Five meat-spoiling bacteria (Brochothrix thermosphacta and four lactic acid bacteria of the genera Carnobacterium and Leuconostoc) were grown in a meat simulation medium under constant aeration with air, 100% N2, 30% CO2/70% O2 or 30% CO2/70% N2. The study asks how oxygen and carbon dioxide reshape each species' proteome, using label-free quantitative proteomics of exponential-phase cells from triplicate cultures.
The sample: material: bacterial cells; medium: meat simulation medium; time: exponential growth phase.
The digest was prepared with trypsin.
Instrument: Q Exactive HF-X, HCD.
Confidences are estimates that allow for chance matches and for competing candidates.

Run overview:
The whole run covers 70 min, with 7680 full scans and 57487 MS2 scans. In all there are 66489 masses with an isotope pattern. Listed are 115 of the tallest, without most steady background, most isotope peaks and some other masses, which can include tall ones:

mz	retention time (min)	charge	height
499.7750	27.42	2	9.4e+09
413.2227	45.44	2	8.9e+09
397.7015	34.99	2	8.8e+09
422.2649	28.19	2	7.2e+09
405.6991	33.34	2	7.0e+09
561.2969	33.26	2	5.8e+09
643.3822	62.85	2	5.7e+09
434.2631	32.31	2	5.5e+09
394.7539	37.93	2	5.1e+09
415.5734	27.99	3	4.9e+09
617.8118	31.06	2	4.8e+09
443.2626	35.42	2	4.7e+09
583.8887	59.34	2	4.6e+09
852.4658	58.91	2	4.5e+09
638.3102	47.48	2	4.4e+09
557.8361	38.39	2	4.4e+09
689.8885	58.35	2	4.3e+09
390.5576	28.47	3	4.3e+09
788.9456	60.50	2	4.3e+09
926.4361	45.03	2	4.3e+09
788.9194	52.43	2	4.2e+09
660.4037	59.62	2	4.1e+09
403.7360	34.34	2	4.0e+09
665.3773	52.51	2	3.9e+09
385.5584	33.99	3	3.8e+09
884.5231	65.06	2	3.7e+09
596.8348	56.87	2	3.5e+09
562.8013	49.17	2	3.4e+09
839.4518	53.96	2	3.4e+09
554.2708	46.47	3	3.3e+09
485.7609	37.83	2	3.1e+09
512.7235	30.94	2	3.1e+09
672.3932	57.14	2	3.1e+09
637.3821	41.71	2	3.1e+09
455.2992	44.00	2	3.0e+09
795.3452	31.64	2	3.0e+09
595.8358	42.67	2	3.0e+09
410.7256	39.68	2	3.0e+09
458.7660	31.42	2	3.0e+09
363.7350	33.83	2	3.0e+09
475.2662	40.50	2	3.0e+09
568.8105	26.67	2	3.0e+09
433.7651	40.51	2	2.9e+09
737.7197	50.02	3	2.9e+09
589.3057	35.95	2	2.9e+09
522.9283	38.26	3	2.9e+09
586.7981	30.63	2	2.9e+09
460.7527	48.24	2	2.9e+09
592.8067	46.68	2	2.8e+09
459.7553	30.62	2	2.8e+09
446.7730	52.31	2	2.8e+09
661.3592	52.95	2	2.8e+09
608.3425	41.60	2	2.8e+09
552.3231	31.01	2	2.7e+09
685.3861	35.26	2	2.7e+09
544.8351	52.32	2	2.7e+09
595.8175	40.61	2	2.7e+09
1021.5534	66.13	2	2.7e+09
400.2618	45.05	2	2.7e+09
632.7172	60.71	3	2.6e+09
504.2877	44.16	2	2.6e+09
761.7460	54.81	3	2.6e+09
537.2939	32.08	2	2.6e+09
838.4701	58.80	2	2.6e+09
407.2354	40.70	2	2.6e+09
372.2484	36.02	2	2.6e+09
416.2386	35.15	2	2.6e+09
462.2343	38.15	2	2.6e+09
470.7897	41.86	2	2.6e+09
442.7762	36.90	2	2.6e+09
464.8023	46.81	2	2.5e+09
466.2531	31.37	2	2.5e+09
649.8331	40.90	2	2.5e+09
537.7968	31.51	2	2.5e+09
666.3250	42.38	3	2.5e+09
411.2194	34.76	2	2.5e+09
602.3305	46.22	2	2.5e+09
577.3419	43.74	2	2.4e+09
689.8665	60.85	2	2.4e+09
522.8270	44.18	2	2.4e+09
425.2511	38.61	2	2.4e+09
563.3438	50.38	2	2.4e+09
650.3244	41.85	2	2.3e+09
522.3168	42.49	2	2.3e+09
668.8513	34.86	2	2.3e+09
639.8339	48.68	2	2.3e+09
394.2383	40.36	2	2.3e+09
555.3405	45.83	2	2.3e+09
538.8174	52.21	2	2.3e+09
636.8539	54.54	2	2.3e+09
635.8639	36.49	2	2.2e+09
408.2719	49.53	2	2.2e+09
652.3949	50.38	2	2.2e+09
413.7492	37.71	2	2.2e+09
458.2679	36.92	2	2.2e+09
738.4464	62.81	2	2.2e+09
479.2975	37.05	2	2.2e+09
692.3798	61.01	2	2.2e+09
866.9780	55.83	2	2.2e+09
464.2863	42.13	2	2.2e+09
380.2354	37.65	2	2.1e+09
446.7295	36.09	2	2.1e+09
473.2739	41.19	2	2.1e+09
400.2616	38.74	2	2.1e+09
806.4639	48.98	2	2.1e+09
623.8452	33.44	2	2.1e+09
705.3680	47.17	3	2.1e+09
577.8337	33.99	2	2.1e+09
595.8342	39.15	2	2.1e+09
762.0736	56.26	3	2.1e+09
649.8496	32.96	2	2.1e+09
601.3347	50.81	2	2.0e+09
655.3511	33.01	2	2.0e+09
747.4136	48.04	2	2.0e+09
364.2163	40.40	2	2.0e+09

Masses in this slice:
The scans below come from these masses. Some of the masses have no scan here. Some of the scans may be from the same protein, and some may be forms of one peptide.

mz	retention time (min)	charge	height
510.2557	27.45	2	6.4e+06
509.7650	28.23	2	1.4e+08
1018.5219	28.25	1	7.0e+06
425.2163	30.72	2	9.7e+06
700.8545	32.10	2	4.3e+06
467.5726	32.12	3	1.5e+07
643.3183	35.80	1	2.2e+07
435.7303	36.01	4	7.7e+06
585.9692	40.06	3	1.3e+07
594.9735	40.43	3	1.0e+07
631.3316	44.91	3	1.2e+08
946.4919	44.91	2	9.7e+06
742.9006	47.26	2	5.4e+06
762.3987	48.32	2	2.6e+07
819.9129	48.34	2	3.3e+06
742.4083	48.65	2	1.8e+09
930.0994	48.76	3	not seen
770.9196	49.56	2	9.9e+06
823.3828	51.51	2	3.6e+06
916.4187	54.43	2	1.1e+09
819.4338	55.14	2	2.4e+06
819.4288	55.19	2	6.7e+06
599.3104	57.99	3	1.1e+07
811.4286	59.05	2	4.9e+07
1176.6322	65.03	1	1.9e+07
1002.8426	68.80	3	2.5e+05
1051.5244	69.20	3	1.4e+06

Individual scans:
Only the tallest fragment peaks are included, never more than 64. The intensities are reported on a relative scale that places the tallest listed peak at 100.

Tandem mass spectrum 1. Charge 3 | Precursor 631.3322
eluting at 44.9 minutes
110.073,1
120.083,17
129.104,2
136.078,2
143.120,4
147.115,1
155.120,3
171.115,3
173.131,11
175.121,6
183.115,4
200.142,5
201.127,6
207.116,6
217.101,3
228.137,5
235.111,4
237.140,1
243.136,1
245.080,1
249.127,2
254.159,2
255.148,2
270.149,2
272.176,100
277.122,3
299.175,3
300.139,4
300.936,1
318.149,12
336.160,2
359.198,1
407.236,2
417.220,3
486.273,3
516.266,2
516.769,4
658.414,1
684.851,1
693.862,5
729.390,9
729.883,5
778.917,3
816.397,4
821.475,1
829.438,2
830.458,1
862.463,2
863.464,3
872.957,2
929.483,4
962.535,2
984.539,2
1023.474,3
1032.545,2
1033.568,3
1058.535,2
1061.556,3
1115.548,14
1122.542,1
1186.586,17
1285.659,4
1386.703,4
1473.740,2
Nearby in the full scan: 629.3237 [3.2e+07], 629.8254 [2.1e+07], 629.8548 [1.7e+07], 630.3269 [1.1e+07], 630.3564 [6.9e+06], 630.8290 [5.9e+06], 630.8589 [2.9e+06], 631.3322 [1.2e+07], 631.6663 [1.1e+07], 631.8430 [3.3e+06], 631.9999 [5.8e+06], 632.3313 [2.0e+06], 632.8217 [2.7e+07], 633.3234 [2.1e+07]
Labelled peaks: F immonium = 120.083, internal VA-CO = 143.120, internal VA = 171.115, internal TV-CO = 173.131, y1 = 175.121, internal TV-H2O = 183.115, internal TV = 201.127, a2 = 207.116, b2-H2O = 217.101, internal VAG = 228.137, b2 = 235.111, internal EL = 243.136, y2-NH3 = 255.148, y2 = 272.176, b3-H2O = 318.149, b3 = 336.160, internal STVA = 359.198, b4-H2O = 417.220, internal DTLR = 486.273, y13-H2O^2 = 684.851, y13^2 = 693.862, y15^2 = 778.917, y16^2 = 829.438, y17^2 = 872.957
Top hit: FSTVAGELGSADTLRDPR
Estimated probability: 0.90

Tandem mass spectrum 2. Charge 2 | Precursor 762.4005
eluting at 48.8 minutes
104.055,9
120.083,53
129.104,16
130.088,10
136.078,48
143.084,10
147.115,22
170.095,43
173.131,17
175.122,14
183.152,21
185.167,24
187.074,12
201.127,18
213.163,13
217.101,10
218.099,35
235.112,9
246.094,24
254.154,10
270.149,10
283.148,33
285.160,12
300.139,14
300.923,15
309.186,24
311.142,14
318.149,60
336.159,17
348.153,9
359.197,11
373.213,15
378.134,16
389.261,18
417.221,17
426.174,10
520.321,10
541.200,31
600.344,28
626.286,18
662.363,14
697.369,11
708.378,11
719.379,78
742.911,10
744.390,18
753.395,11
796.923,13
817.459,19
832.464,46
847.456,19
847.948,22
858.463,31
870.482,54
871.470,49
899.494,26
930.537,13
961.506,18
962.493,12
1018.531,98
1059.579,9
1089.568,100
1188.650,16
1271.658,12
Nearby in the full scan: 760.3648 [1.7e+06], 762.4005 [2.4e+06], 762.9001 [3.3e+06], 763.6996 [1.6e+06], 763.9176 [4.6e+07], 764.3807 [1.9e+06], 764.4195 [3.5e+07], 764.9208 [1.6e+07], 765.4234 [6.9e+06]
Compared with scan 1, this peptide measures about 368.19 Da lighter. Shared peaks include that scan's b2, b3 and y1.
Labelled peaks: F immonium = 120.083, y1 = 175.122, b2-H2O = 217.101, b2 = 235.112, b3-H2O = 318.149, b3 = 336.159, internal STVA = 359.197, y3 = 389.261, b4-H2O = 417.221, y6 = 662.363, y7 = 719.379, precursor-H2O^2 = 753.395, y8 = 832.464, y9 = 961.506, y10 = 1018.531, y11 = 1089.568, y12 = 1188.650
Top hit: FSTVAGELGSADTLR
Estimated probability: 0.99

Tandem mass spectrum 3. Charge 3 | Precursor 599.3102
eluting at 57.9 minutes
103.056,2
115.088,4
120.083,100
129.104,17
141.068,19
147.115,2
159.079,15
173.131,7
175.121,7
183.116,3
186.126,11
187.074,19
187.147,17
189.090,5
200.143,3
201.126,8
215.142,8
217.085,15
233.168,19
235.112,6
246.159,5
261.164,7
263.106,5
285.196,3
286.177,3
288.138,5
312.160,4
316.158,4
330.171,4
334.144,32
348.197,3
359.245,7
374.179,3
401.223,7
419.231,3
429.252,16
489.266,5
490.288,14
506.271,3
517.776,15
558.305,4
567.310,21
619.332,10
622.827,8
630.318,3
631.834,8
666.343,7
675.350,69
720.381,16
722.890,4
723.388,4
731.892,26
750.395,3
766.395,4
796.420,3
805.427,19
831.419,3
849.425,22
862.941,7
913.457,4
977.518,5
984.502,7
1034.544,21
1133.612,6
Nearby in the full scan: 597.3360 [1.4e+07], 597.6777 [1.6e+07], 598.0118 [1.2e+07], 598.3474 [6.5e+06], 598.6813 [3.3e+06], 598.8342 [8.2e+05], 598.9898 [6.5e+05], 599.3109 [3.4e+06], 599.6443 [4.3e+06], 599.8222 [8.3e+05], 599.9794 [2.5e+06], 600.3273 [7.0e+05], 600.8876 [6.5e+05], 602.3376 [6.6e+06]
Labelled peaks: F immonium = 120.083, a2 = 159.079, internal LS-CO = 173.131, y1 = 175.121, internal LS-H2O = 183.116, internal GK = 186.126, b2 = 187.074, internal SE-CO = 189.090, internal LS = 201.126, internal SE = 217.085, internal FL-CO = 233.168, internal DF-CO = 235.112, y2 = 246.159, internal FL = 261.164, internal DF = 263.106, internal VGK = 285.196, internal LSE-H2O = 312.160, internal LSE = 330.171, b3 = 334.144, internal FLS = 348.197, y3 = 359.245, internal EML = 374.179, y8^2 = 489.266, y4 = 490.288, y9^2 = 517.776, y10-H2O^2 = 558.305, y10^2 = 567.310, y5 = 619.332, y11-H2O^2 = 622.827, y11^2 = 631.834, y12-H2O^2 = 666.343, y12^2 = 675.350, y6 = 720.381, y13-H2O^2 = 722.890, y13-H2O^2 M+1 = 723.388, y13^2 = 731.892, y14-H2O^2 = 796.420, y14^2 = 805.427, y7-H2O = 831.419, y7 = 849.425, y15^2 = 862.941, y8 = 977.518, y9 = 1034.544, y10 = 1133.612
Top hit: ADFLSEVGKETEMLAR
Estimated probability: 0.99

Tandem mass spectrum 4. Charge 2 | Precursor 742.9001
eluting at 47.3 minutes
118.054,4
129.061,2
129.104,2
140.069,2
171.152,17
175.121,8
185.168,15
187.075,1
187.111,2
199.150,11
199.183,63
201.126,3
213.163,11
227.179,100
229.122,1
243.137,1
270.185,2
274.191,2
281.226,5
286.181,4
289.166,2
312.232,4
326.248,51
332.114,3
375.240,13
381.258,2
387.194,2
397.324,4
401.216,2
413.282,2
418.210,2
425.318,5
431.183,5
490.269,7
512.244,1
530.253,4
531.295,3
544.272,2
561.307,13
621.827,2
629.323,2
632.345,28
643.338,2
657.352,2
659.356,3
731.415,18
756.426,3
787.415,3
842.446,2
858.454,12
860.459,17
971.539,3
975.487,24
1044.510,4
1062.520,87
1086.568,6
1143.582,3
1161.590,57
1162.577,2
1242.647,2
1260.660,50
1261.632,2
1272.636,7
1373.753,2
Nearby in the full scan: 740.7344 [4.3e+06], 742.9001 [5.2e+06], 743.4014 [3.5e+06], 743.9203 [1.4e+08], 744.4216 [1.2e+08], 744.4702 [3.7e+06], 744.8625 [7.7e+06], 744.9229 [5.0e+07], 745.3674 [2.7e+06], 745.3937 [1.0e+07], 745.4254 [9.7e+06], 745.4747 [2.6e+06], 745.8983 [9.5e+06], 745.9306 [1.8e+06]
Labelled peaks: y1 = 175.121, a2 = 185.168, b2 = 213.163, b3 = 270.185, y2 = 289.166, y3 = 418.210, y4 = 531.295, y5 = 659.356, y6 = 787.415, y7 = 858.454, y8 = 971.539, y9 = 1086.568, y11 = 1272.636
Top hit: LVGEN[Deamidated]IAQQLENR
Estimated probability: 0.90

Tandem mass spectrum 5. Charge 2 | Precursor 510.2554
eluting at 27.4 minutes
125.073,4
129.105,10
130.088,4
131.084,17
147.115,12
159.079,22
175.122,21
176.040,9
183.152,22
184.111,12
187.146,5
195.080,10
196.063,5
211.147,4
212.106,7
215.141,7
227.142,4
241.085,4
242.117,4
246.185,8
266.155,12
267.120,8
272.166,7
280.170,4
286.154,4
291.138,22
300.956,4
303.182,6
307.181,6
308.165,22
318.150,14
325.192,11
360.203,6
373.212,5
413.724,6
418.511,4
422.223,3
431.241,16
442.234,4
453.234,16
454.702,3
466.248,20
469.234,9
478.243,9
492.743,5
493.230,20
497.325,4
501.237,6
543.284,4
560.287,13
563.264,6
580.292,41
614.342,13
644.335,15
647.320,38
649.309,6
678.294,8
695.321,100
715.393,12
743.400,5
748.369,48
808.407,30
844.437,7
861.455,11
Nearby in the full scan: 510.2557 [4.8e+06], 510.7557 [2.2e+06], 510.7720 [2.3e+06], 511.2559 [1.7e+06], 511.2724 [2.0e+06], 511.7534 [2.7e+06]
Labelled peaks: y1 = 175.122, internal PI-CO = 183.152, a2 = 184.111, b2-NH3 = 195.080, internal PI = 211.147, b2 = 212.106, y2-NH3 = 286.154, y2 = 303.182, b3-H2O = 307.181, b3-NH3 = 308.165, b3 = 325.192, y7^2 = 453.234, y3 = 466.248, y4-NH3 = 563.264, y4 = 580.292, y5-NH3 = 678.294, y5 = 695.321, y6 = 808.407
Top hit: NPIN[Deamidated]NYQR
Estimated probability: 0.99

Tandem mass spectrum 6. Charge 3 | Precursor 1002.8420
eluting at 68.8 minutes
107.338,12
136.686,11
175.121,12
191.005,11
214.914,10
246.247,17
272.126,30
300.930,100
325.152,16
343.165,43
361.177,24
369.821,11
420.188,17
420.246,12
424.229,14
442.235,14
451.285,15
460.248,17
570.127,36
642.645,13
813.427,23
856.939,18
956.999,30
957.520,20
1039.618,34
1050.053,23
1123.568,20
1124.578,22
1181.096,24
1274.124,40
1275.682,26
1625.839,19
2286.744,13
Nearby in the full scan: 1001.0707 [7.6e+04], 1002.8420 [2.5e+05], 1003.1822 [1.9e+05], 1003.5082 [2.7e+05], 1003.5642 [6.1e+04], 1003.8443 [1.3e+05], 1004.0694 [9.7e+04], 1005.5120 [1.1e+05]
Labelled peaks: y1 = 175.121, b3-H2O = 272.126, b4-H2O = 343.165, b4 = 361.177, b5-H2O = 442.235, b5 = 460.248, y14^2 = 813.427, y15^2 = 856.939, y17^2 = 956.999, y18^2 = 1050.053, y19^2 = 1123.568, y20^2 = 1181.096, y21^2 = 1274.124, y14 = 1625.839
Top hit: STTAVWDFWSLSPESLHQVTILMSDR
Estimated probability: 0.90

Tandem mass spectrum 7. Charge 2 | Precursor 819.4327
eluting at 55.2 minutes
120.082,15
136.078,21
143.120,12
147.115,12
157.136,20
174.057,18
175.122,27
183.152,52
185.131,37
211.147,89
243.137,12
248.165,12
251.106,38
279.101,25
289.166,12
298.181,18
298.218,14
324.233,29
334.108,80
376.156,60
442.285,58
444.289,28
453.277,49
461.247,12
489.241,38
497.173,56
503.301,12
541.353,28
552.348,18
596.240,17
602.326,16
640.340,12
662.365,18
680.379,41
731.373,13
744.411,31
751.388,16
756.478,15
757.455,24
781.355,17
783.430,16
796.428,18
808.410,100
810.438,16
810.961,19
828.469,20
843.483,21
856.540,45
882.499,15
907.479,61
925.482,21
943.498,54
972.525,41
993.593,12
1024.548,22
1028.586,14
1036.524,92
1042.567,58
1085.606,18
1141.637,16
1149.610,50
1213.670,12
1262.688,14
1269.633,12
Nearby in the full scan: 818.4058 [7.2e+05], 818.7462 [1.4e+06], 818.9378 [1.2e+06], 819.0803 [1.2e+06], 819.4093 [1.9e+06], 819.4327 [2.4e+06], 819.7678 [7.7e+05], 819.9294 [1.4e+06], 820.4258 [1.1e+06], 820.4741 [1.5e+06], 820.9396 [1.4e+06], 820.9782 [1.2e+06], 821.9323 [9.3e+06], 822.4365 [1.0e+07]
Labelled peaks: Y immonium = 136.078, y1 = 175.122, a2 = 251.106, b2 = 279.101, y2 = 289.166, internal PLI = 324.233, b3 = 376.156, internal PLIE = 453.277, a4 = 461.247, b4 = 489.241, y4 = 503.301, internal PLIEV = 552.348, b5 = 602.326, y12^2 = 680.379, b6 = 731.373, y7-CH4SO = 744.411, y6 = 751.388, y7 = 808.410, y8-CH4SO = 843.483, y8 = 907.479, y9-CH4SO = 972.525, y9 = 1036.524, y10-CH4SO = 1085.606, y10 = 1149.610, y11 = 1262.688
Top hit: DYPLIEVGTM[Oxidation]TLNR
Estimated probability: 0.90
Probably co-isolated: ALIANMVEGVSTGFTK, charge 2, m/z 819.44; its peaks: y1 = 147.115, b2 = 185.131, y2 = 248.165, b3 = 298.218, y6 = 640.340, y8 = 796.428, y10 = 1024.548, y12 = 1269.633

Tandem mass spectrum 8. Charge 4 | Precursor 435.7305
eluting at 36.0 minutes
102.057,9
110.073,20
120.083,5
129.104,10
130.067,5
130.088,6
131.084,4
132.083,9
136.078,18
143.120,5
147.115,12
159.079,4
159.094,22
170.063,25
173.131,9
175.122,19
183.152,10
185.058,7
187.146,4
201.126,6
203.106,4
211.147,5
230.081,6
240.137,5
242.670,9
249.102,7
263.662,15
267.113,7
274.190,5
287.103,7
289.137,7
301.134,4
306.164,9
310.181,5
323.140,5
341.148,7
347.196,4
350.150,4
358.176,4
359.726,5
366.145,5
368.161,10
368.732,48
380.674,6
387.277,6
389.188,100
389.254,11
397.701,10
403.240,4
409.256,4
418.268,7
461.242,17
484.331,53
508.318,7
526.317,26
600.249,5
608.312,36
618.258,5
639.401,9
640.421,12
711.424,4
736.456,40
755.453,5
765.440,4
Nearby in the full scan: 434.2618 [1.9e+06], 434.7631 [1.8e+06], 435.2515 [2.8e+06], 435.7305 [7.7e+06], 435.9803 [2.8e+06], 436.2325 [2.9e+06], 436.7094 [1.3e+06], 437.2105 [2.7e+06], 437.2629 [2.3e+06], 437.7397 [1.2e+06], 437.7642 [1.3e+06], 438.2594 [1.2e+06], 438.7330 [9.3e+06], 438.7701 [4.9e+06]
Labelled peaks: E immonium = 102.057, H immonium = 110.073, Y immonium = 136.078, y1 = 175.122, a2 = 203.106, y4^2 = 263.662, b3-H2O = 350.150, y6-H2O^2 = 359.726, b3 = 368.161, y6^2 = 368.732, y3 = 389.254, y7^2 = 418.268, y4 = 526.317, b5-H2O = 600.249, b5 = 618.258, y5 = 639.401, y6 = 736.456
Top hit: TEHYSEGTVPLHTLR
Estimated probability: 0.99

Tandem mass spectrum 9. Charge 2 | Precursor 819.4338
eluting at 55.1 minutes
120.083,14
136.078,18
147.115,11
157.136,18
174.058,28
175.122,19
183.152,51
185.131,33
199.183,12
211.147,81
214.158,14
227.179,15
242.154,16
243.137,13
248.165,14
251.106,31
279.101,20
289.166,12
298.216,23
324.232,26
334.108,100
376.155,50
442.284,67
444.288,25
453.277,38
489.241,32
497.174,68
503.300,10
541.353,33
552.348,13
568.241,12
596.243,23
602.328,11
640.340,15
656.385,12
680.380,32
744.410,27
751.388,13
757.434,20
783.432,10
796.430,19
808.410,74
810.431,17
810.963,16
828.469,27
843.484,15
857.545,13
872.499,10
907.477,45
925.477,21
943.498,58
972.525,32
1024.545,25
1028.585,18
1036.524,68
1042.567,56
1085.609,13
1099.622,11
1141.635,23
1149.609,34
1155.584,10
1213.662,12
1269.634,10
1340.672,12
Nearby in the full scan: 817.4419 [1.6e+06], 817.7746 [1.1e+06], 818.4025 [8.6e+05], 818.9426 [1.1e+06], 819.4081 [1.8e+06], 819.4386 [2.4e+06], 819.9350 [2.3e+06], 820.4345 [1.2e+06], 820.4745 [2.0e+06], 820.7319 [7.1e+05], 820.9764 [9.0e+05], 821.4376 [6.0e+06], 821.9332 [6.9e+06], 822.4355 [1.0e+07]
The same precursor as scan 7 and at about the same time. The peaks in common include scan 7's y2, y4, y6, y7, y8, y9, y10 and y12^2.
Labelled peaks: Y immonium = 136.078, y1 = 175.122, a2 = 251.106, b2 = 279.101, y2 = 289.166, internal PLI = 324.232, b3 = 376.155, internal PLIE = 453.277, b4 = 489.241, y4 = 503.300, internal PLIEV = 552.348, b5 = 602.328, y12^2 = 680.380, y7-CH4SO = 744.410, y6 = 751.388, y7 = 808.410, y8-CH4SO = 843.484, y8 = 907.477, y9-CH4SO = 972.525, y9 = 1036.524, y10-CH4SO = 1085.609, y10 = 1149.609
Top hit: DYPLIEVGTM[Oxidation]TLNR
Estimated probability: 0.90
Probably co-isolated: ALIANMVEGVSTGFTK, charge 2, m/z 819.44; its peaks: y1 = 147.115, b2 = 185.131, y2 = 248.165, b3 = 298.216, y6 = 640.340, y8 = 796.430, y9 = 925.477, y10 = 1024.545, y11 = 1155.584, y12 = 1269.634, y13 = 1340.672

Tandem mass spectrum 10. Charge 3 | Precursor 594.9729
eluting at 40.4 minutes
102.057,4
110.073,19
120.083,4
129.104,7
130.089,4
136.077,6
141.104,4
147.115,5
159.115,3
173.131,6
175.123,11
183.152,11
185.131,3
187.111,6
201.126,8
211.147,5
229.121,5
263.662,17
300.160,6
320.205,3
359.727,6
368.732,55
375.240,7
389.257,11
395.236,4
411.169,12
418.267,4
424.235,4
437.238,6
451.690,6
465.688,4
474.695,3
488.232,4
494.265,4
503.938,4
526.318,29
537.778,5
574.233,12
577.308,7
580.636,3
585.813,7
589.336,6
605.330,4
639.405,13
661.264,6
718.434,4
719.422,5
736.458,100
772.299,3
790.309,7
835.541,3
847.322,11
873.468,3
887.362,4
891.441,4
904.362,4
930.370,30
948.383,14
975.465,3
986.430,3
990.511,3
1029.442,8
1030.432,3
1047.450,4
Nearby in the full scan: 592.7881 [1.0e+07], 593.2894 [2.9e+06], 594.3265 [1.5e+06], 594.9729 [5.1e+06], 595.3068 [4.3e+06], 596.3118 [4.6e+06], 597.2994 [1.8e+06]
Against scan 8, the neutral mass is about 43.00 Da heavier. Recurring here: that scan's y1, y3, y4, y4^2, y5, y6, y6^2 and y7^2. Shifted by that mass: scan 8's b3 to 411.169, b5 to 661.264.
Labelled peaks: E immonium = 102.057, H immonium = 110.073, Y immonium = 136.077, internal TV-CO = 173.131, y1 = 175.123, internal PL-CO = 183.152, internal TV = 201.126, internal PL = 211.147, y4^2 = 263.662, y5^2 = 320.205, y6-H2O^2 = 359.727, y6^2 = 368.732, y3 = 389.257, b3 = 411.169, y7^2 = 418.267, b8-H2O^2 = 465.688, b8^2 = 474.695, y13^3 = 503.938, y4 = 526.318, b4 = 574.233, y5 = 639.405, b5 = 661.264, y6 = 736.458, b6-H2O = 772.299, b6 = 790.309, b8-H2O = 930.370, b8 = 948.383, b9-H2O = 1029.442, b9 = 1047.450
Top hit: [Carbamyl]-TEHYSEGTVPLHTLR
Estimated probability: 0.85
Other possibilities: another sequence or form (confidence 0.15)

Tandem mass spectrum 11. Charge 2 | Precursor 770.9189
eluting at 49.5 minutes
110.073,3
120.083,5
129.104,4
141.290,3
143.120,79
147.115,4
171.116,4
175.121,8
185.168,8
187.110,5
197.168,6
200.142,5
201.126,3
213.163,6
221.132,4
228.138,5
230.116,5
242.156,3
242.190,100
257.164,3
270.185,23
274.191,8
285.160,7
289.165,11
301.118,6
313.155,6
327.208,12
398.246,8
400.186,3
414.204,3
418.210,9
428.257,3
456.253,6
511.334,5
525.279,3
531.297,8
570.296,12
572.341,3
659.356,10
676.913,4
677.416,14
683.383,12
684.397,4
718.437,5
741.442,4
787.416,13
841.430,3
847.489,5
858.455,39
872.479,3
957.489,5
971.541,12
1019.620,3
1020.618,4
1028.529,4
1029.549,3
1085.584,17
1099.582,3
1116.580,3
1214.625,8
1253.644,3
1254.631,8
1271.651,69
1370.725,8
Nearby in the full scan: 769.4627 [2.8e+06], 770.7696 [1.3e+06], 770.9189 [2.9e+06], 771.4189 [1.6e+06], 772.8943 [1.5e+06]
Against scan 4, the neutral mass is about 56.04 Da heavier. Shared peaks include that scan's y1, y2, y3, y4, y5, y6, y7 and y8.
Labelled peaks: a1 = 143.120, b1 = 171.116, y1 = 175.121, internal NI-CO = 200.142, internal NI = 228.138, a2 = 242.190, b2 = 270.185, y2 = 289.165, internal GEN = 301.118, b3 = 327.208, internal VGEN = 400.186, internal GENI = 414.204, y3 = 418.210, a4 = 428.257, b4 = 456.253, y4 = 531.297, b5 = 570.296, y5 = 659.356, b6 = 683.383, y6 = 787.416, y7-NH3 = 841.430, y7 = 858.455, y8 = 971.541, y9 = 1085.584, y10 = 1214.625, y11-H2O = 1253.644, y11-NH3 = 1254.631, y11 = 1271.651, y12 = 1370.725
Top hit: [Carbamidomethyl]-LVGENIAQQLENR
Estimated probability: 0.85
Other possibilities: another sequence or form (confidence 0.15)

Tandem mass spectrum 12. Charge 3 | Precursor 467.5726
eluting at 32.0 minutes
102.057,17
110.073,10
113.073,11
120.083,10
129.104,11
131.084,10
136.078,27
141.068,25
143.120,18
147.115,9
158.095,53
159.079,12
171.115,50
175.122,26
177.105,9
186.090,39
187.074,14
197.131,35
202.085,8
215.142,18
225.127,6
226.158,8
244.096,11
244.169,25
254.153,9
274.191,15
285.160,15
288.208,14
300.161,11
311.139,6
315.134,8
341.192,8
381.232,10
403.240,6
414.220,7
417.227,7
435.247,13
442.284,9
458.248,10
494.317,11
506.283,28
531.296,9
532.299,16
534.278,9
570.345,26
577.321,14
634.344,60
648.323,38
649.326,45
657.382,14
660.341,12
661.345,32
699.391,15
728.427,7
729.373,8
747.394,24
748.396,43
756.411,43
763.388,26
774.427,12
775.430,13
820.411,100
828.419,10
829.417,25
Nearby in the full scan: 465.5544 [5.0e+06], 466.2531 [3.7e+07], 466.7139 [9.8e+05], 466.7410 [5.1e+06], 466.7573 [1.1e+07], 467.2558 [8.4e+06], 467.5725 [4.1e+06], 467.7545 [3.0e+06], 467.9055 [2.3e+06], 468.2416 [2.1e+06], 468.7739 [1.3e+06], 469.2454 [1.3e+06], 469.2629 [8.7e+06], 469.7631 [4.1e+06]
Labelled peaks: a1 = 102.057, H immonium = 110.073, y1-H2O = 129.104, Y immonium = 136.078, y1 = 147.115, a2 = 215.142, b2-H2O = 225.127, y2-H2O = 226.158, y2 = 244.169, y3 = 381.232, y4 = 494.317, y5 = 657.382, y6 = 728.427
Top hit: ELSNDNAYIHPK
Estimated probability: 0.90
Probably co-isolated: NAVNMEVR, charge 2, m/z 466.74; its peaks: y1 = 175.122, b2 = 186.090, y2 = 274.191, b3 = 285.160, y3 = 403.240, y4 = 534.278, y5 = 648.323, y6 = 747.394

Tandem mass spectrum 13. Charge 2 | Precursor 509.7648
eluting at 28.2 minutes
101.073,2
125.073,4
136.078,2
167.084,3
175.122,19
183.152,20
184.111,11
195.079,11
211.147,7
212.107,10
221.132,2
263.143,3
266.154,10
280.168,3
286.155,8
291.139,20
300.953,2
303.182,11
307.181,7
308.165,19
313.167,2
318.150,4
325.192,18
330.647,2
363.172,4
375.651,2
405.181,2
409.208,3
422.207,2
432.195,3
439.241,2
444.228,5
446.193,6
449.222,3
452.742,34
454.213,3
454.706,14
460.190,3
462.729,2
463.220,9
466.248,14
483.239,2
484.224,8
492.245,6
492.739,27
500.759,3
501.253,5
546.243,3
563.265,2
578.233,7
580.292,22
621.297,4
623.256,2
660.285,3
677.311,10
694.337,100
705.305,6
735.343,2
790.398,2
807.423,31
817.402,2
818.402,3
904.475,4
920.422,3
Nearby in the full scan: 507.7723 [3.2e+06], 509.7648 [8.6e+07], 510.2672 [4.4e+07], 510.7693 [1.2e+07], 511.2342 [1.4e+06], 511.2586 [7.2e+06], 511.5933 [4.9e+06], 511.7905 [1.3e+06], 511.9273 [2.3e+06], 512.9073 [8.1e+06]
Against scan 5, this peptide measures about 0.98 Da lighter. Shared peaks include that scan's b2, b3, y1, y2, y3 and y4. Shifted by that mass, divided by the ion's charge: scan 5's y5 to 694.337, y6 to 807.423, y7^2 to 452.742.
Labelled peaks: Q immonium = 101.073, Y immonium = 136.078, y1 = 175.122, internal PI-CO = 183.152, a2 = 184.111, b2-NH3 = 195.079, internal PI = 211.147, b2 = 212.107, y2-NH3 = 286.155, y2 = 303.182, b3-H2O = 307.181, b3-NH3 = 308.165, b3 = 325.192, b4-NH3 = 422.207, b4 = 439.241, y7-NH3^2 = 444.228, y3-NH3 = 449.222, y7^2 = 452.742, y3 = 466.248, precursor-H2O^2 = 500.759, precursor-NH3^2 = 501.253, y4-NH3 = 563.265, y4 = 580.292, y5-NH3 = 677.311, y5 = 694.337, y6-NH3 = 790.398, y6 = 807.423, y7 = 904.475
Top hit: NPINNYQR
Estimated probability: 0.99

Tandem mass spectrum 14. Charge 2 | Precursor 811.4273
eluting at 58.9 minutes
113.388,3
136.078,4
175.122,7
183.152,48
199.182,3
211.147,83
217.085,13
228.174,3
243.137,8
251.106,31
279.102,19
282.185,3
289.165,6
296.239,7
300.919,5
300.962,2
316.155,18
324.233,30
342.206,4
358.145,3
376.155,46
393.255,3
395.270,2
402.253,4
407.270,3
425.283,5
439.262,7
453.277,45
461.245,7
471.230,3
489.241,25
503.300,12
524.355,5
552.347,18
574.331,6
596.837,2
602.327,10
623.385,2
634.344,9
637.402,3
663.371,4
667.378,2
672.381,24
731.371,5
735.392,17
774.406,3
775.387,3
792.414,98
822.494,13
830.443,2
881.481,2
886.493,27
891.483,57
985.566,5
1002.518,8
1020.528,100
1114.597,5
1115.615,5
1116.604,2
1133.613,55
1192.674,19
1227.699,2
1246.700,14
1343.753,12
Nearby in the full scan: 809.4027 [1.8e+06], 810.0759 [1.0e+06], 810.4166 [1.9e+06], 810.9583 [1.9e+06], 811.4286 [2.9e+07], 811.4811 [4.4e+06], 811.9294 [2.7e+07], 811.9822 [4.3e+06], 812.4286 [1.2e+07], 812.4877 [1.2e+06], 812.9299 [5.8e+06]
Relative to scan 7, the neutral mass is about 16.01 Da lighter. The peaks in common include scan 7's b2, b3, b4, b5, b6, y1, y2 and y4. Moved by the same mass: scan 7's y6 to 735.392, y7 to 792.414, y8 to 891.483, y9 to 1020.528, y10 to 1133.613.
Labelled peaks: Y immonium = 136.078, y1 = 175.122, internal PL-CO = 183.152, internal PL = 211.147, internal IE = 243.137, a2 = 251.106, b2 = 279.102, y2 = 289.165, internal PLI = 324.233, internal IEV = 342.206, b3-H2O = 358.145, b3 = 376.155, y3 = 402.253, internal PLIE = 453.277, a4 = 461.245, b4-H2O = 471.230, b4 = 489.241, y4 = 503.300, internal PLIEV = 552.347, a5 = 574.331, b5 = 602.327, y5 = 634.344, y12-H2O^2 = 663.371, y12^2 = 672.381, b6 = 731.371, y6 = 735.392, y7-H2O = 774.406, y7-NH3 = 775.387, y7 = 792.414, b7 = 830.443, y8 = 891.483, y9-H2O = 1002.518, y9 = 1020.528, y10 = 1133.613, y11 = 1246.700, y12 = 1343.753
Top hit: DYPLIEVGTMTLNR
Estimated probability: 0.99

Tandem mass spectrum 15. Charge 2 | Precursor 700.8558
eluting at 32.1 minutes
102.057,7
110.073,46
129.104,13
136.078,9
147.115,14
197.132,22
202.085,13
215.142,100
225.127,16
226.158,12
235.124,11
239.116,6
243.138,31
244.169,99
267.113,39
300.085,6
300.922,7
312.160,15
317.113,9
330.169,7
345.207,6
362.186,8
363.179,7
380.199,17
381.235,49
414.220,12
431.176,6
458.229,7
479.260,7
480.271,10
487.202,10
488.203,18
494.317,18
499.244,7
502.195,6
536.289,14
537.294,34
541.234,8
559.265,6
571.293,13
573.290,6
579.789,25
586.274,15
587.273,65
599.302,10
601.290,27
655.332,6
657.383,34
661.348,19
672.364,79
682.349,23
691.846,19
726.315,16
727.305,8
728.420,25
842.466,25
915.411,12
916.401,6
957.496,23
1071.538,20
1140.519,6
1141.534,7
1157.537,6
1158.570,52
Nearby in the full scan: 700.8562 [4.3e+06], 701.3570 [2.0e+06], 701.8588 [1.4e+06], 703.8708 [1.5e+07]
Same neutral mass as scan 12, in a different charge state and at about the same time. The peaks in common include scan 12's y1, y2, y3, y4, y5 and y6.
Labelled peaks: a1 = 102.057, H immonium = 110.073, y1-H2O = 129.104, Y immonium = 136.078, y1 = 147.115, internal SN = 202.085, a2 = 215.142, b2-H2O = 225.127, y2-H2O = 226.158, internal HP = 235.124, b2 = 243.138, y2 = 244.169, b3-H2O = 312.160, internal SND = 317.113, b3 = 330.169, y3 = 381.235, internal YIH = 414.220, y4 = 494.317, b5-H2O = 541.234, y10^2 = 579.789, y5 = 657.383, precursor-H2O^2 = 691.846, b7-H2O = 726.315, b7-NH3 = 727.305, y6 = 728.420, y7 = 842.466, y8 = 957.496, y9 = 1071.538, b10-NH3 = 1140.519, y10-NH3 = 1141.534, b10 = 1157.537, y10 = 1158.570
Top hit: ELSNDNAYIHPK
Estimated probability: 0.99

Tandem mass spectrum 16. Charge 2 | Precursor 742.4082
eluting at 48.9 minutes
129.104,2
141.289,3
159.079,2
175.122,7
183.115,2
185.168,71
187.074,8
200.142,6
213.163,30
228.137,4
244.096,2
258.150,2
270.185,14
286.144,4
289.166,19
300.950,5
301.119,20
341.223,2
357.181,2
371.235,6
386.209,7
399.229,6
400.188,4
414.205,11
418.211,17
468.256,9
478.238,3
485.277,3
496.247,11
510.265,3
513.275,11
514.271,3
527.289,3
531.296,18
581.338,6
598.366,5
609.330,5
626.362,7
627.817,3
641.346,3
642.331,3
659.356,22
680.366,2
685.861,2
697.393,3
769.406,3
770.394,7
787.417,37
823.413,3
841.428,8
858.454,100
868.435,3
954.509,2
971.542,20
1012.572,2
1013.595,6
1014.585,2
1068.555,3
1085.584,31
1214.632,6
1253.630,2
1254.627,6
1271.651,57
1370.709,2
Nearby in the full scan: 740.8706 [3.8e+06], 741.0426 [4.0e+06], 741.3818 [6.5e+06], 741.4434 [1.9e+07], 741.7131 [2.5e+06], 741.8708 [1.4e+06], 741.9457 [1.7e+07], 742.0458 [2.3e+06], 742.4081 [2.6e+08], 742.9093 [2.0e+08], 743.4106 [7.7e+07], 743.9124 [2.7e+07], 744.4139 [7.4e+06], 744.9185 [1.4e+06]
Compared with scan 11, the neutral mass is about 57.02 Da lighter. Recurring here: scan 11's y5, y6, y7, y8, y9, y10, y11 and y12. Shifted by that mass: that scan's b2 to 213.163, b3 to 270.185, b4 to 399.229, b5 to 513.275, b6 to 626.362.
Labelled peaks: internal GE-CO = 159.079, y1 = 175.122, a2 = 185.168, internal GE = 187.074, internal NI-CO = 200.142, b2 = 213.163, internal NI = 228.137, internal EN = 244.096, b3 = 270.185, internal VGE = 286.144, y2 = 289.166, internal GEN = 301.119, internal ENI = 357.181, a4 = 371.235, b4 = 399.229, internal VGEN = 400.188, internal GENI = 414.205, y3 = 418.211, a5 = 485.277, b5-NH3 = 496.247, b5 = 513.275, y4-NH3 = 514.271, y4 = 531.296, a6 = 598.366, b6-NH3 = 609.330, b6 = 626.362, y11-NH3^2 = 627.817, y5-H2O = 641.346, y5-NH3 = 642.331, y5 = 659.356, b7-NH3 = 680.366, y12^2 = 685.861, b7 = 697.393, y6-H2O = 769.406, y6-NH3 = 770.394, y6 = 787.417, y7-NH3 = 841.428, y7 = 858.454, y8-NH3 = 954.509, y8 = 971.542, y9-NH3 = 1068.555, y9 = 1085.584, y10 = 1214.632, y11-H2O = 1253.630, y11-NH3 = 1254.627, y11 = 1271.651, y12 = 1370.709
Top hit: LVGENIAQQLENR
Estimated probability: 0.99

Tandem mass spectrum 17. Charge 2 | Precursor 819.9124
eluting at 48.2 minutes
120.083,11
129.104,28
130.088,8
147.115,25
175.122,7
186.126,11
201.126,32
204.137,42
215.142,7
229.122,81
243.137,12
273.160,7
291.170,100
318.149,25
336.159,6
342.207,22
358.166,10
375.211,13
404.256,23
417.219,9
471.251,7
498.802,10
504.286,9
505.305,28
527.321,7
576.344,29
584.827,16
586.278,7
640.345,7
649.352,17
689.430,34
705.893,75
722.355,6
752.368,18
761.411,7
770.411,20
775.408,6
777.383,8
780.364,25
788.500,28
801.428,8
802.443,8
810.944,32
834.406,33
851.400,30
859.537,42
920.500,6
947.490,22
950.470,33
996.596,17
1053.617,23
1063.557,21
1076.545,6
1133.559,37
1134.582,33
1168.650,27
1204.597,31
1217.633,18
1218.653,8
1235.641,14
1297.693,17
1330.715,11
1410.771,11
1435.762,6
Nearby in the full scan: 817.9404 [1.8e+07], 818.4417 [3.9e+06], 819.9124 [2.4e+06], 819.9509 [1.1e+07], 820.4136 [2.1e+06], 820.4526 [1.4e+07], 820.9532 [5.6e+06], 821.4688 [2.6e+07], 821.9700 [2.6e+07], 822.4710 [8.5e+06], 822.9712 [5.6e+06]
Relative to scan 2, the neutral mass is about 115.02 Da heavier. Recurring here: that scan's b3. Moved by the same mass: scan 2's y3 to 504.286 (y4 here), y6 to 777.383 (y7 here), y7 to 834.406 (y8 here), y8 to 947.490 (y9 here), y9 to 1076.545 (y10 here).
Labelled peaks: F immonium = 120.083, b3-H2O = 318.149, b3 = 336.159, b4-H2O = 417.219, y4 = 504.286, y7 = 777.383, y8 = 834.406, y9 = 947.490, y10 = 1076.545, y11 = 1133.559, y12 = 1204.597
Top hit: FSTVAGELGSADTLRD
Estimated probability: 0.90

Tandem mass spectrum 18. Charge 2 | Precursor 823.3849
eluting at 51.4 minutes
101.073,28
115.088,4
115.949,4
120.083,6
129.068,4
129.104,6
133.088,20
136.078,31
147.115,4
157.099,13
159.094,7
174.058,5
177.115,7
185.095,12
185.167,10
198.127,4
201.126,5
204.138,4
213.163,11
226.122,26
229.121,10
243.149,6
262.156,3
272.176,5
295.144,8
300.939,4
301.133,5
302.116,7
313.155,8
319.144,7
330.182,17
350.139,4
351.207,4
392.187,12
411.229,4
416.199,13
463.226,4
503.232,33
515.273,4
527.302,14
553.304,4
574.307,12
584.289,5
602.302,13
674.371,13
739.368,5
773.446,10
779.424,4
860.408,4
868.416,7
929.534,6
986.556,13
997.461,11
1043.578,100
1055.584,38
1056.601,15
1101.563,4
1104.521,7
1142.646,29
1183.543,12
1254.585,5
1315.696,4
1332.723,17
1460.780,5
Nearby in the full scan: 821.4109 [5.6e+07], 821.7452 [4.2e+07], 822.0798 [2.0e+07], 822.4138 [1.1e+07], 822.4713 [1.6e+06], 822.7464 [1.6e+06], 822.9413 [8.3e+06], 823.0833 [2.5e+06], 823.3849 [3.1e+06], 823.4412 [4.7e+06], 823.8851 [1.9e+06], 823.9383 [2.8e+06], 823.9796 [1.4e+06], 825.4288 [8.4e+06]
Labelled peaks: F immonium = 120.083, y1-H2O = 129.104, Y immonium = 136.078, y1 = 147.115, W immonium = 159.094, a2 = 201.126, y2 = 204.138, b2 = 229.121, y3 = 351.207, b3 = 392.187, b4 = 463.226, y5 = 553.304, y7 = 739.368, y8 = 868.416, y9 = 997.461, y10 = 1183.543, y11 = 1254.585
Top hit: IDYAWEEADTTFGK
Estimated probability: 0.99

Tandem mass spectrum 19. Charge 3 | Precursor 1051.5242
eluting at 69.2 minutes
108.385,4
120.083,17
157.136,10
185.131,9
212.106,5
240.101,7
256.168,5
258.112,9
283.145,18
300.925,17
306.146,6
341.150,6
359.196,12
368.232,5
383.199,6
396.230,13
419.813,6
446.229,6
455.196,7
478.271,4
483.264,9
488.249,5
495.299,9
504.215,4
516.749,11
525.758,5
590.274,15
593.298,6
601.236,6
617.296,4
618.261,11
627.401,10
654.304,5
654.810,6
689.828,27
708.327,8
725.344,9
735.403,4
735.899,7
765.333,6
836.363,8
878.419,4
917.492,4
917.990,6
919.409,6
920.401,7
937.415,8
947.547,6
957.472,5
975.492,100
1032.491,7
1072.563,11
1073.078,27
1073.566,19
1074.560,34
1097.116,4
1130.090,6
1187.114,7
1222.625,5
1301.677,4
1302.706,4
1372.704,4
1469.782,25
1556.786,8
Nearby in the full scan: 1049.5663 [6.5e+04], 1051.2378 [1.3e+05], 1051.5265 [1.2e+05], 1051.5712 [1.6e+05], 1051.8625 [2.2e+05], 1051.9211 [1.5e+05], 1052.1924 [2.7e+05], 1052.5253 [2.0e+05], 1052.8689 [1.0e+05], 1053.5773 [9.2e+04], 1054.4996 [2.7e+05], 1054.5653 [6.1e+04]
Labelled peaks: F immonium = 120.083, b2 = 212.106, internal EQ-H2O = 240.101, internal EQ = 258.112, internal PAN = 283.145, internal AFS = 306.146, b3 = 341.150, y3 = 359.196, internal PGID = 383.199, internal PANI = 396.230, y4 = 446.229, b4 = 455.196, y9^2 = 488.249, internal PANIV = 495.299, internal PENY = 504.215, y5 = 593.298, b5-NH3 = 601.236, internal PGIDFS = 617.296, b5 = 618.261, y6 = 708.327, y14^2 = 735.403, y14^2 M+1 = 735.899, b6 = 765.333, b7 = 836.363, y8 = 878.419, b8-H2O = 919.409, b8-NH3 = 920.401, b8 = 937.415, y9-H2O = 957.472, y9 = 975.492, b9-H2O = 1032.491, y10 = 1074.560, y12 = 1301.677, y13 = 1372.704, y14 = 1469.782, y15 = 1556.786
Top hit: NPENYFATIEQAAFSPANIVPGIDFSPDK
Estimated probability: 0.99

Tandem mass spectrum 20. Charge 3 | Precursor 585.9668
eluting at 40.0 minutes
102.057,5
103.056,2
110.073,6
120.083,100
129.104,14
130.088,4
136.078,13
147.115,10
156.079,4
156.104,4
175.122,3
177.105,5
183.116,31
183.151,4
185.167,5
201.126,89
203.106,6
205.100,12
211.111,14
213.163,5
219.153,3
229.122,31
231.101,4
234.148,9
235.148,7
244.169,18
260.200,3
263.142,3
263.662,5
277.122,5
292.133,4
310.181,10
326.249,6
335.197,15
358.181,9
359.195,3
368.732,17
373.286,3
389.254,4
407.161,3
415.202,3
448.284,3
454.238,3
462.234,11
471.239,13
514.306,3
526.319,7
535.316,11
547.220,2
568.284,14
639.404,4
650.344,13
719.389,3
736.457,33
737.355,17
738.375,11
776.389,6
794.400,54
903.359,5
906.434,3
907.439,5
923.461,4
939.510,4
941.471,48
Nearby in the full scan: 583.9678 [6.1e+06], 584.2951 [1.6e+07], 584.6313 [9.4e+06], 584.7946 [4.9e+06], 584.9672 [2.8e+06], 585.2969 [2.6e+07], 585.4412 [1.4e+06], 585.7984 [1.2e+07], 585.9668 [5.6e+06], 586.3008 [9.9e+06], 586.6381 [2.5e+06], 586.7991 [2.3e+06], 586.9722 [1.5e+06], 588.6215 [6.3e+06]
Labelled peaks: E immonium = 102.057, H immonium = 110.073, Y immonium = 136.078, y1 = 175.122, a2 = 203.106, b2 = 231.101, y4^2 = 263.662, y6^2 = 368.732, y3 = 389.254, y4 = 526.319, b4 = 547.220, y5 = 639.404, y6 = 736.457, b8-H2O = 903.359
Top hit: TEH[Oxidation]YSEGTVPLHTLR
Estimated probability: 0.40
Other possibilities: another sequence or form (confidence 0.60)

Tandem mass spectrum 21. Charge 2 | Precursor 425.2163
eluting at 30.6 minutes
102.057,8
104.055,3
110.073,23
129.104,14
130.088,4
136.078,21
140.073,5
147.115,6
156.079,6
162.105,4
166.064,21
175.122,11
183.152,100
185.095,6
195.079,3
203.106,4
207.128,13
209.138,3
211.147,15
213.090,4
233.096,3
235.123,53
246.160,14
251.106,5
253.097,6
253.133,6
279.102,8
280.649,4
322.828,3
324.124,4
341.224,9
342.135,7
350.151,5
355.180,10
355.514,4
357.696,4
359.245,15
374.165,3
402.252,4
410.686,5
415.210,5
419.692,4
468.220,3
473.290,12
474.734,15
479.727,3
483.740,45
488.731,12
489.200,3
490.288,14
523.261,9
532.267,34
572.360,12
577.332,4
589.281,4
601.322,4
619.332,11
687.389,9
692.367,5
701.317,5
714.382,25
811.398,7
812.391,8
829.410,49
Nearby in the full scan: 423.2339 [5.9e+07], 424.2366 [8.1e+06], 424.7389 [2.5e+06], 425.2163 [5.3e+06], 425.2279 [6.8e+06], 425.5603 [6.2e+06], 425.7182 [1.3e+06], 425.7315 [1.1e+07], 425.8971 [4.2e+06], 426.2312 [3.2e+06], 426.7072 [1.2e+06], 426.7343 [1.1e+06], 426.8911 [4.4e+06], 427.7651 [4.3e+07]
Relative to scan 3, this peptide measures about 946.49 Da lighter. The peaks in common include that scan's y1, y2, y3, y4 and y5.
Labelled peaks: a1 = 102.057, M immonium = 104.055, y1 = 175.122, a2 = 203.106, b2-H2O = 213.090, y2 = 246.160, b3-H2O = 342.135, y3 = 359.245, y4 = 490.288, y5-H2O = 601.322, y5 = 619.332
Top hit: ETEMLAR
Estimated probability: 0.90

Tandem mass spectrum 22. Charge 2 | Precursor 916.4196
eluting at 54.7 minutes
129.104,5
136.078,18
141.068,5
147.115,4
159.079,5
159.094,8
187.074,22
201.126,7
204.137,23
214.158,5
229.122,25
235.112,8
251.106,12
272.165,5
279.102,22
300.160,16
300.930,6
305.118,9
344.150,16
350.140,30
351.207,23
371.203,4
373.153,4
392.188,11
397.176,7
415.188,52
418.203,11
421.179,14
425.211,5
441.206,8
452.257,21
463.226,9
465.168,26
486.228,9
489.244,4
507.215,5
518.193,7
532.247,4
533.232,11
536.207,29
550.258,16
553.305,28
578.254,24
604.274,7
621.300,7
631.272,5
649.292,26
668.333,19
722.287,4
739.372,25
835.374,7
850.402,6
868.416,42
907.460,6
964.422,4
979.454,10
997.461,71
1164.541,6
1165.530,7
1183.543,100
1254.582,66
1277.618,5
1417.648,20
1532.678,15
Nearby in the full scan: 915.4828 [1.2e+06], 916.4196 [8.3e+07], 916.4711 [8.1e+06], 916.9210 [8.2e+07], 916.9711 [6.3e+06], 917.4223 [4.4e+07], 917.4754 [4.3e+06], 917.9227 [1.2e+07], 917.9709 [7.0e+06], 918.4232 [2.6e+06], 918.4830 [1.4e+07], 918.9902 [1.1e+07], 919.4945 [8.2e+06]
Compared with scan 18, this peptide measures about 186.07 Da heavier. Shared peaks include scan 18's y2, y3, y5, y7, y8, y9, y10 and y11. Moved by the same mass: scan 18's b2 to 415.188 (b4 here), b3 to 578.254 (b5 here), b4 to 649.292 (b6 here).
Labelled peaks: y1-H2O = 129.104, Y immonium = 136.078, y1 = 147.115, a2 = 159.079, W immonium = 159.094, b2 = 187.074, internal DI-CO = 201.126, y2 = 204.137, internal DI = 229.122, internal YA = 235.112, internal DY-CO = 251.106, a3 = 272.165, internal DY = 279.102, b3 = 300.160, internal DID = 344.150, internal DYA = 350.140, y3 = 351.207, internal IDY = 392.188, b4-H2O = 397.176, b4 = 415.188, y4 = 452.257, internal IDYA = 463.226, internal DIDY = 507.215, a5 = 550.258, y5 = 553.305, b5 = 578.254, a6 = 621.300, b6 = 649.292, y6 = 668.333, y7 = 739.372, b7 = 835.374, y8-H2O = 850.402, y8 = 868.416, b8 = 964.422, y9-H2O = 979.454, y9 = 997.461, y10-H2O = 1165.530, y10 = 1183.543, y11 = 1254.582, y12 = 1417.648, y13 = 1532.678
Top hit: ADIDYAWEEADTTFGK
Estimated probability: 0.99

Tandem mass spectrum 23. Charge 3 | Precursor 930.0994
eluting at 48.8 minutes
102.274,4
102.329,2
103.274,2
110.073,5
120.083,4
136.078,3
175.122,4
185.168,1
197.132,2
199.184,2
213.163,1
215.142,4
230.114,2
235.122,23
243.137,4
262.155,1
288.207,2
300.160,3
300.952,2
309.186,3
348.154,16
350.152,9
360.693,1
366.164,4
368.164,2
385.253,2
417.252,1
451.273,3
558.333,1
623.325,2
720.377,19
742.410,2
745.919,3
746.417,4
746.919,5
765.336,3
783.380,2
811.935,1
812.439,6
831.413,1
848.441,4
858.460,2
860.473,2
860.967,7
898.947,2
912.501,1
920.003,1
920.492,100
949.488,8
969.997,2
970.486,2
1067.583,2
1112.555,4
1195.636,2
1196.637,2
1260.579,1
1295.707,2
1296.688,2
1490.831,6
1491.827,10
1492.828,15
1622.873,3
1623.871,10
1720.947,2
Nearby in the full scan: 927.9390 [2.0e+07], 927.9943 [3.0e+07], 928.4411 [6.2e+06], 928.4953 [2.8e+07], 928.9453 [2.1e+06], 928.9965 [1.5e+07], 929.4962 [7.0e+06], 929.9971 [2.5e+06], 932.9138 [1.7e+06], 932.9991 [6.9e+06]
Labelled peaks: H immonium = 110.073, F immonium = 120.083, Y immonium = 136.078, y1 = 175.122, a2 = 215.142, b2 = 243.137, b3 = 300.160, y6^2 = 360.693, y3 = 451.273, y5 = 623.325, y6 = 720.377, b14^2 = 765.336, y7-NH3 = 831.413, y7 = 848.441, y8 = 949.488, y9 = 1112.555
Top hit: IEGIAGNHSYQEDDFYTQPGDLYR
Estimated probability: 0.90

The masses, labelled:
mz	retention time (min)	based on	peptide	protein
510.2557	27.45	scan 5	NPIN[Deamidated]NYQR	Catalase (A0A1D2LC32)
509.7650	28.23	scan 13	NPINNYQR	Catalase (A0A1D2LC32)
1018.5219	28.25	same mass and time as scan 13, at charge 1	NPINNYQR	Catalase (A0A1D2LC32)
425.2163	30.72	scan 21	ETEMLAR	Catalase (A0A1D2LC32)
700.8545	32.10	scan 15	ELSNDNAYIHPK	DNA-binding response regulator (A0A1D2LSY2)
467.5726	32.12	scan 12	ELSNDNAYIHPK	DNA-binding response regulator (A0A1D2LSY2)
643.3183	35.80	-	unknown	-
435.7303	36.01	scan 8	TEHYSEGTVPLHTLR	rpsC
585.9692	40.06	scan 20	TEH[Oxidation]YSEGTVPLHTLR (only a guess)	rpsC, if the peptide is right
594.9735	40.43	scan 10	[Carbamyl]-TEHYSEGTVPLHTLR	rpsC
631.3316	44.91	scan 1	FSTVAGELGSADTLRDPR	Catalase (A0A1D2LC32)
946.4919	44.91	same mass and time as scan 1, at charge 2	FSTVAGELGSADTLRDPR	Catalase (A0A1D2LC32)
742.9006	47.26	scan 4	LVGEN[Deamidated]IAQQLENR	rpsC
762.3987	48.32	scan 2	FSTVAGELGSADTLR	Catalase (A0A1D2LC32)
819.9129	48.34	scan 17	FSTVAGELGSADTLRD	Catalase (A0A1D2LC32)
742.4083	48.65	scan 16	LVGENIAQQLENR	rpsC
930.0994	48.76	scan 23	IEGIAGNHSYQEDDFYTQPGDLYR	Catalase (A0A1D2LC32)
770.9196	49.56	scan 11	[Carbamidomethyl]-LVGENIAQQLENR	rpsC
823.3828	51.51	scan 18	IDYAWEEADTTFGK	rpsC
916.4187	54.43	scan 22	ADIDYAWEEADTTFGK	rpsC
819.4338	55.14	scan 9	DYPLIEVGTM[Oxidation]TLNR	Catalase (A0A1D2LC32)
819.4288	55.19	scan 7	DYPLIEVGTM[Oxidation]TLNR	Catalase (A0A1D2LC32)
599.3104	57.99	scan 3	ADFLSEVGKETEMLAR	Catalase (A0A1D2LC32)
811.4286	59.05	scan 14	DYPLIEVGTMTLNR	Catalase (A0A1D2LC32)
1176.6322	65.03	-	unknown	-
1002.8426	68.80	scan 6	STTAVWDFWSLSPESLHQVTILMSDR	Catalase (A0A1D2LC32)
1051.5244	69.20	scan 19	NPENYFATIEQAAFSPANIVPGIDFSPDK	Catalase (A0A1D2LC32)

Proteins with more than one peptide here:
- Scans 1, 2, 3, 5, 6, 7, 9, 13, 14, 17, 19, 21 and 23: 10 peptides of Catalase (CNY62_08545, A0A1D2LC32). These scans cover residues 79-112, 160-185, 289-331, 362-369 and 406-429 of its 486 residues.
- Scans 4, 8, 10, 11, 16, 18 and 22: 4 peptides of Small ribosomal subunit protein uS3 (rpsC, A0A1D2KUI7). These scans cover residues 114-126 and 164-194 of its 220 residues. Scan 20 may belong here too.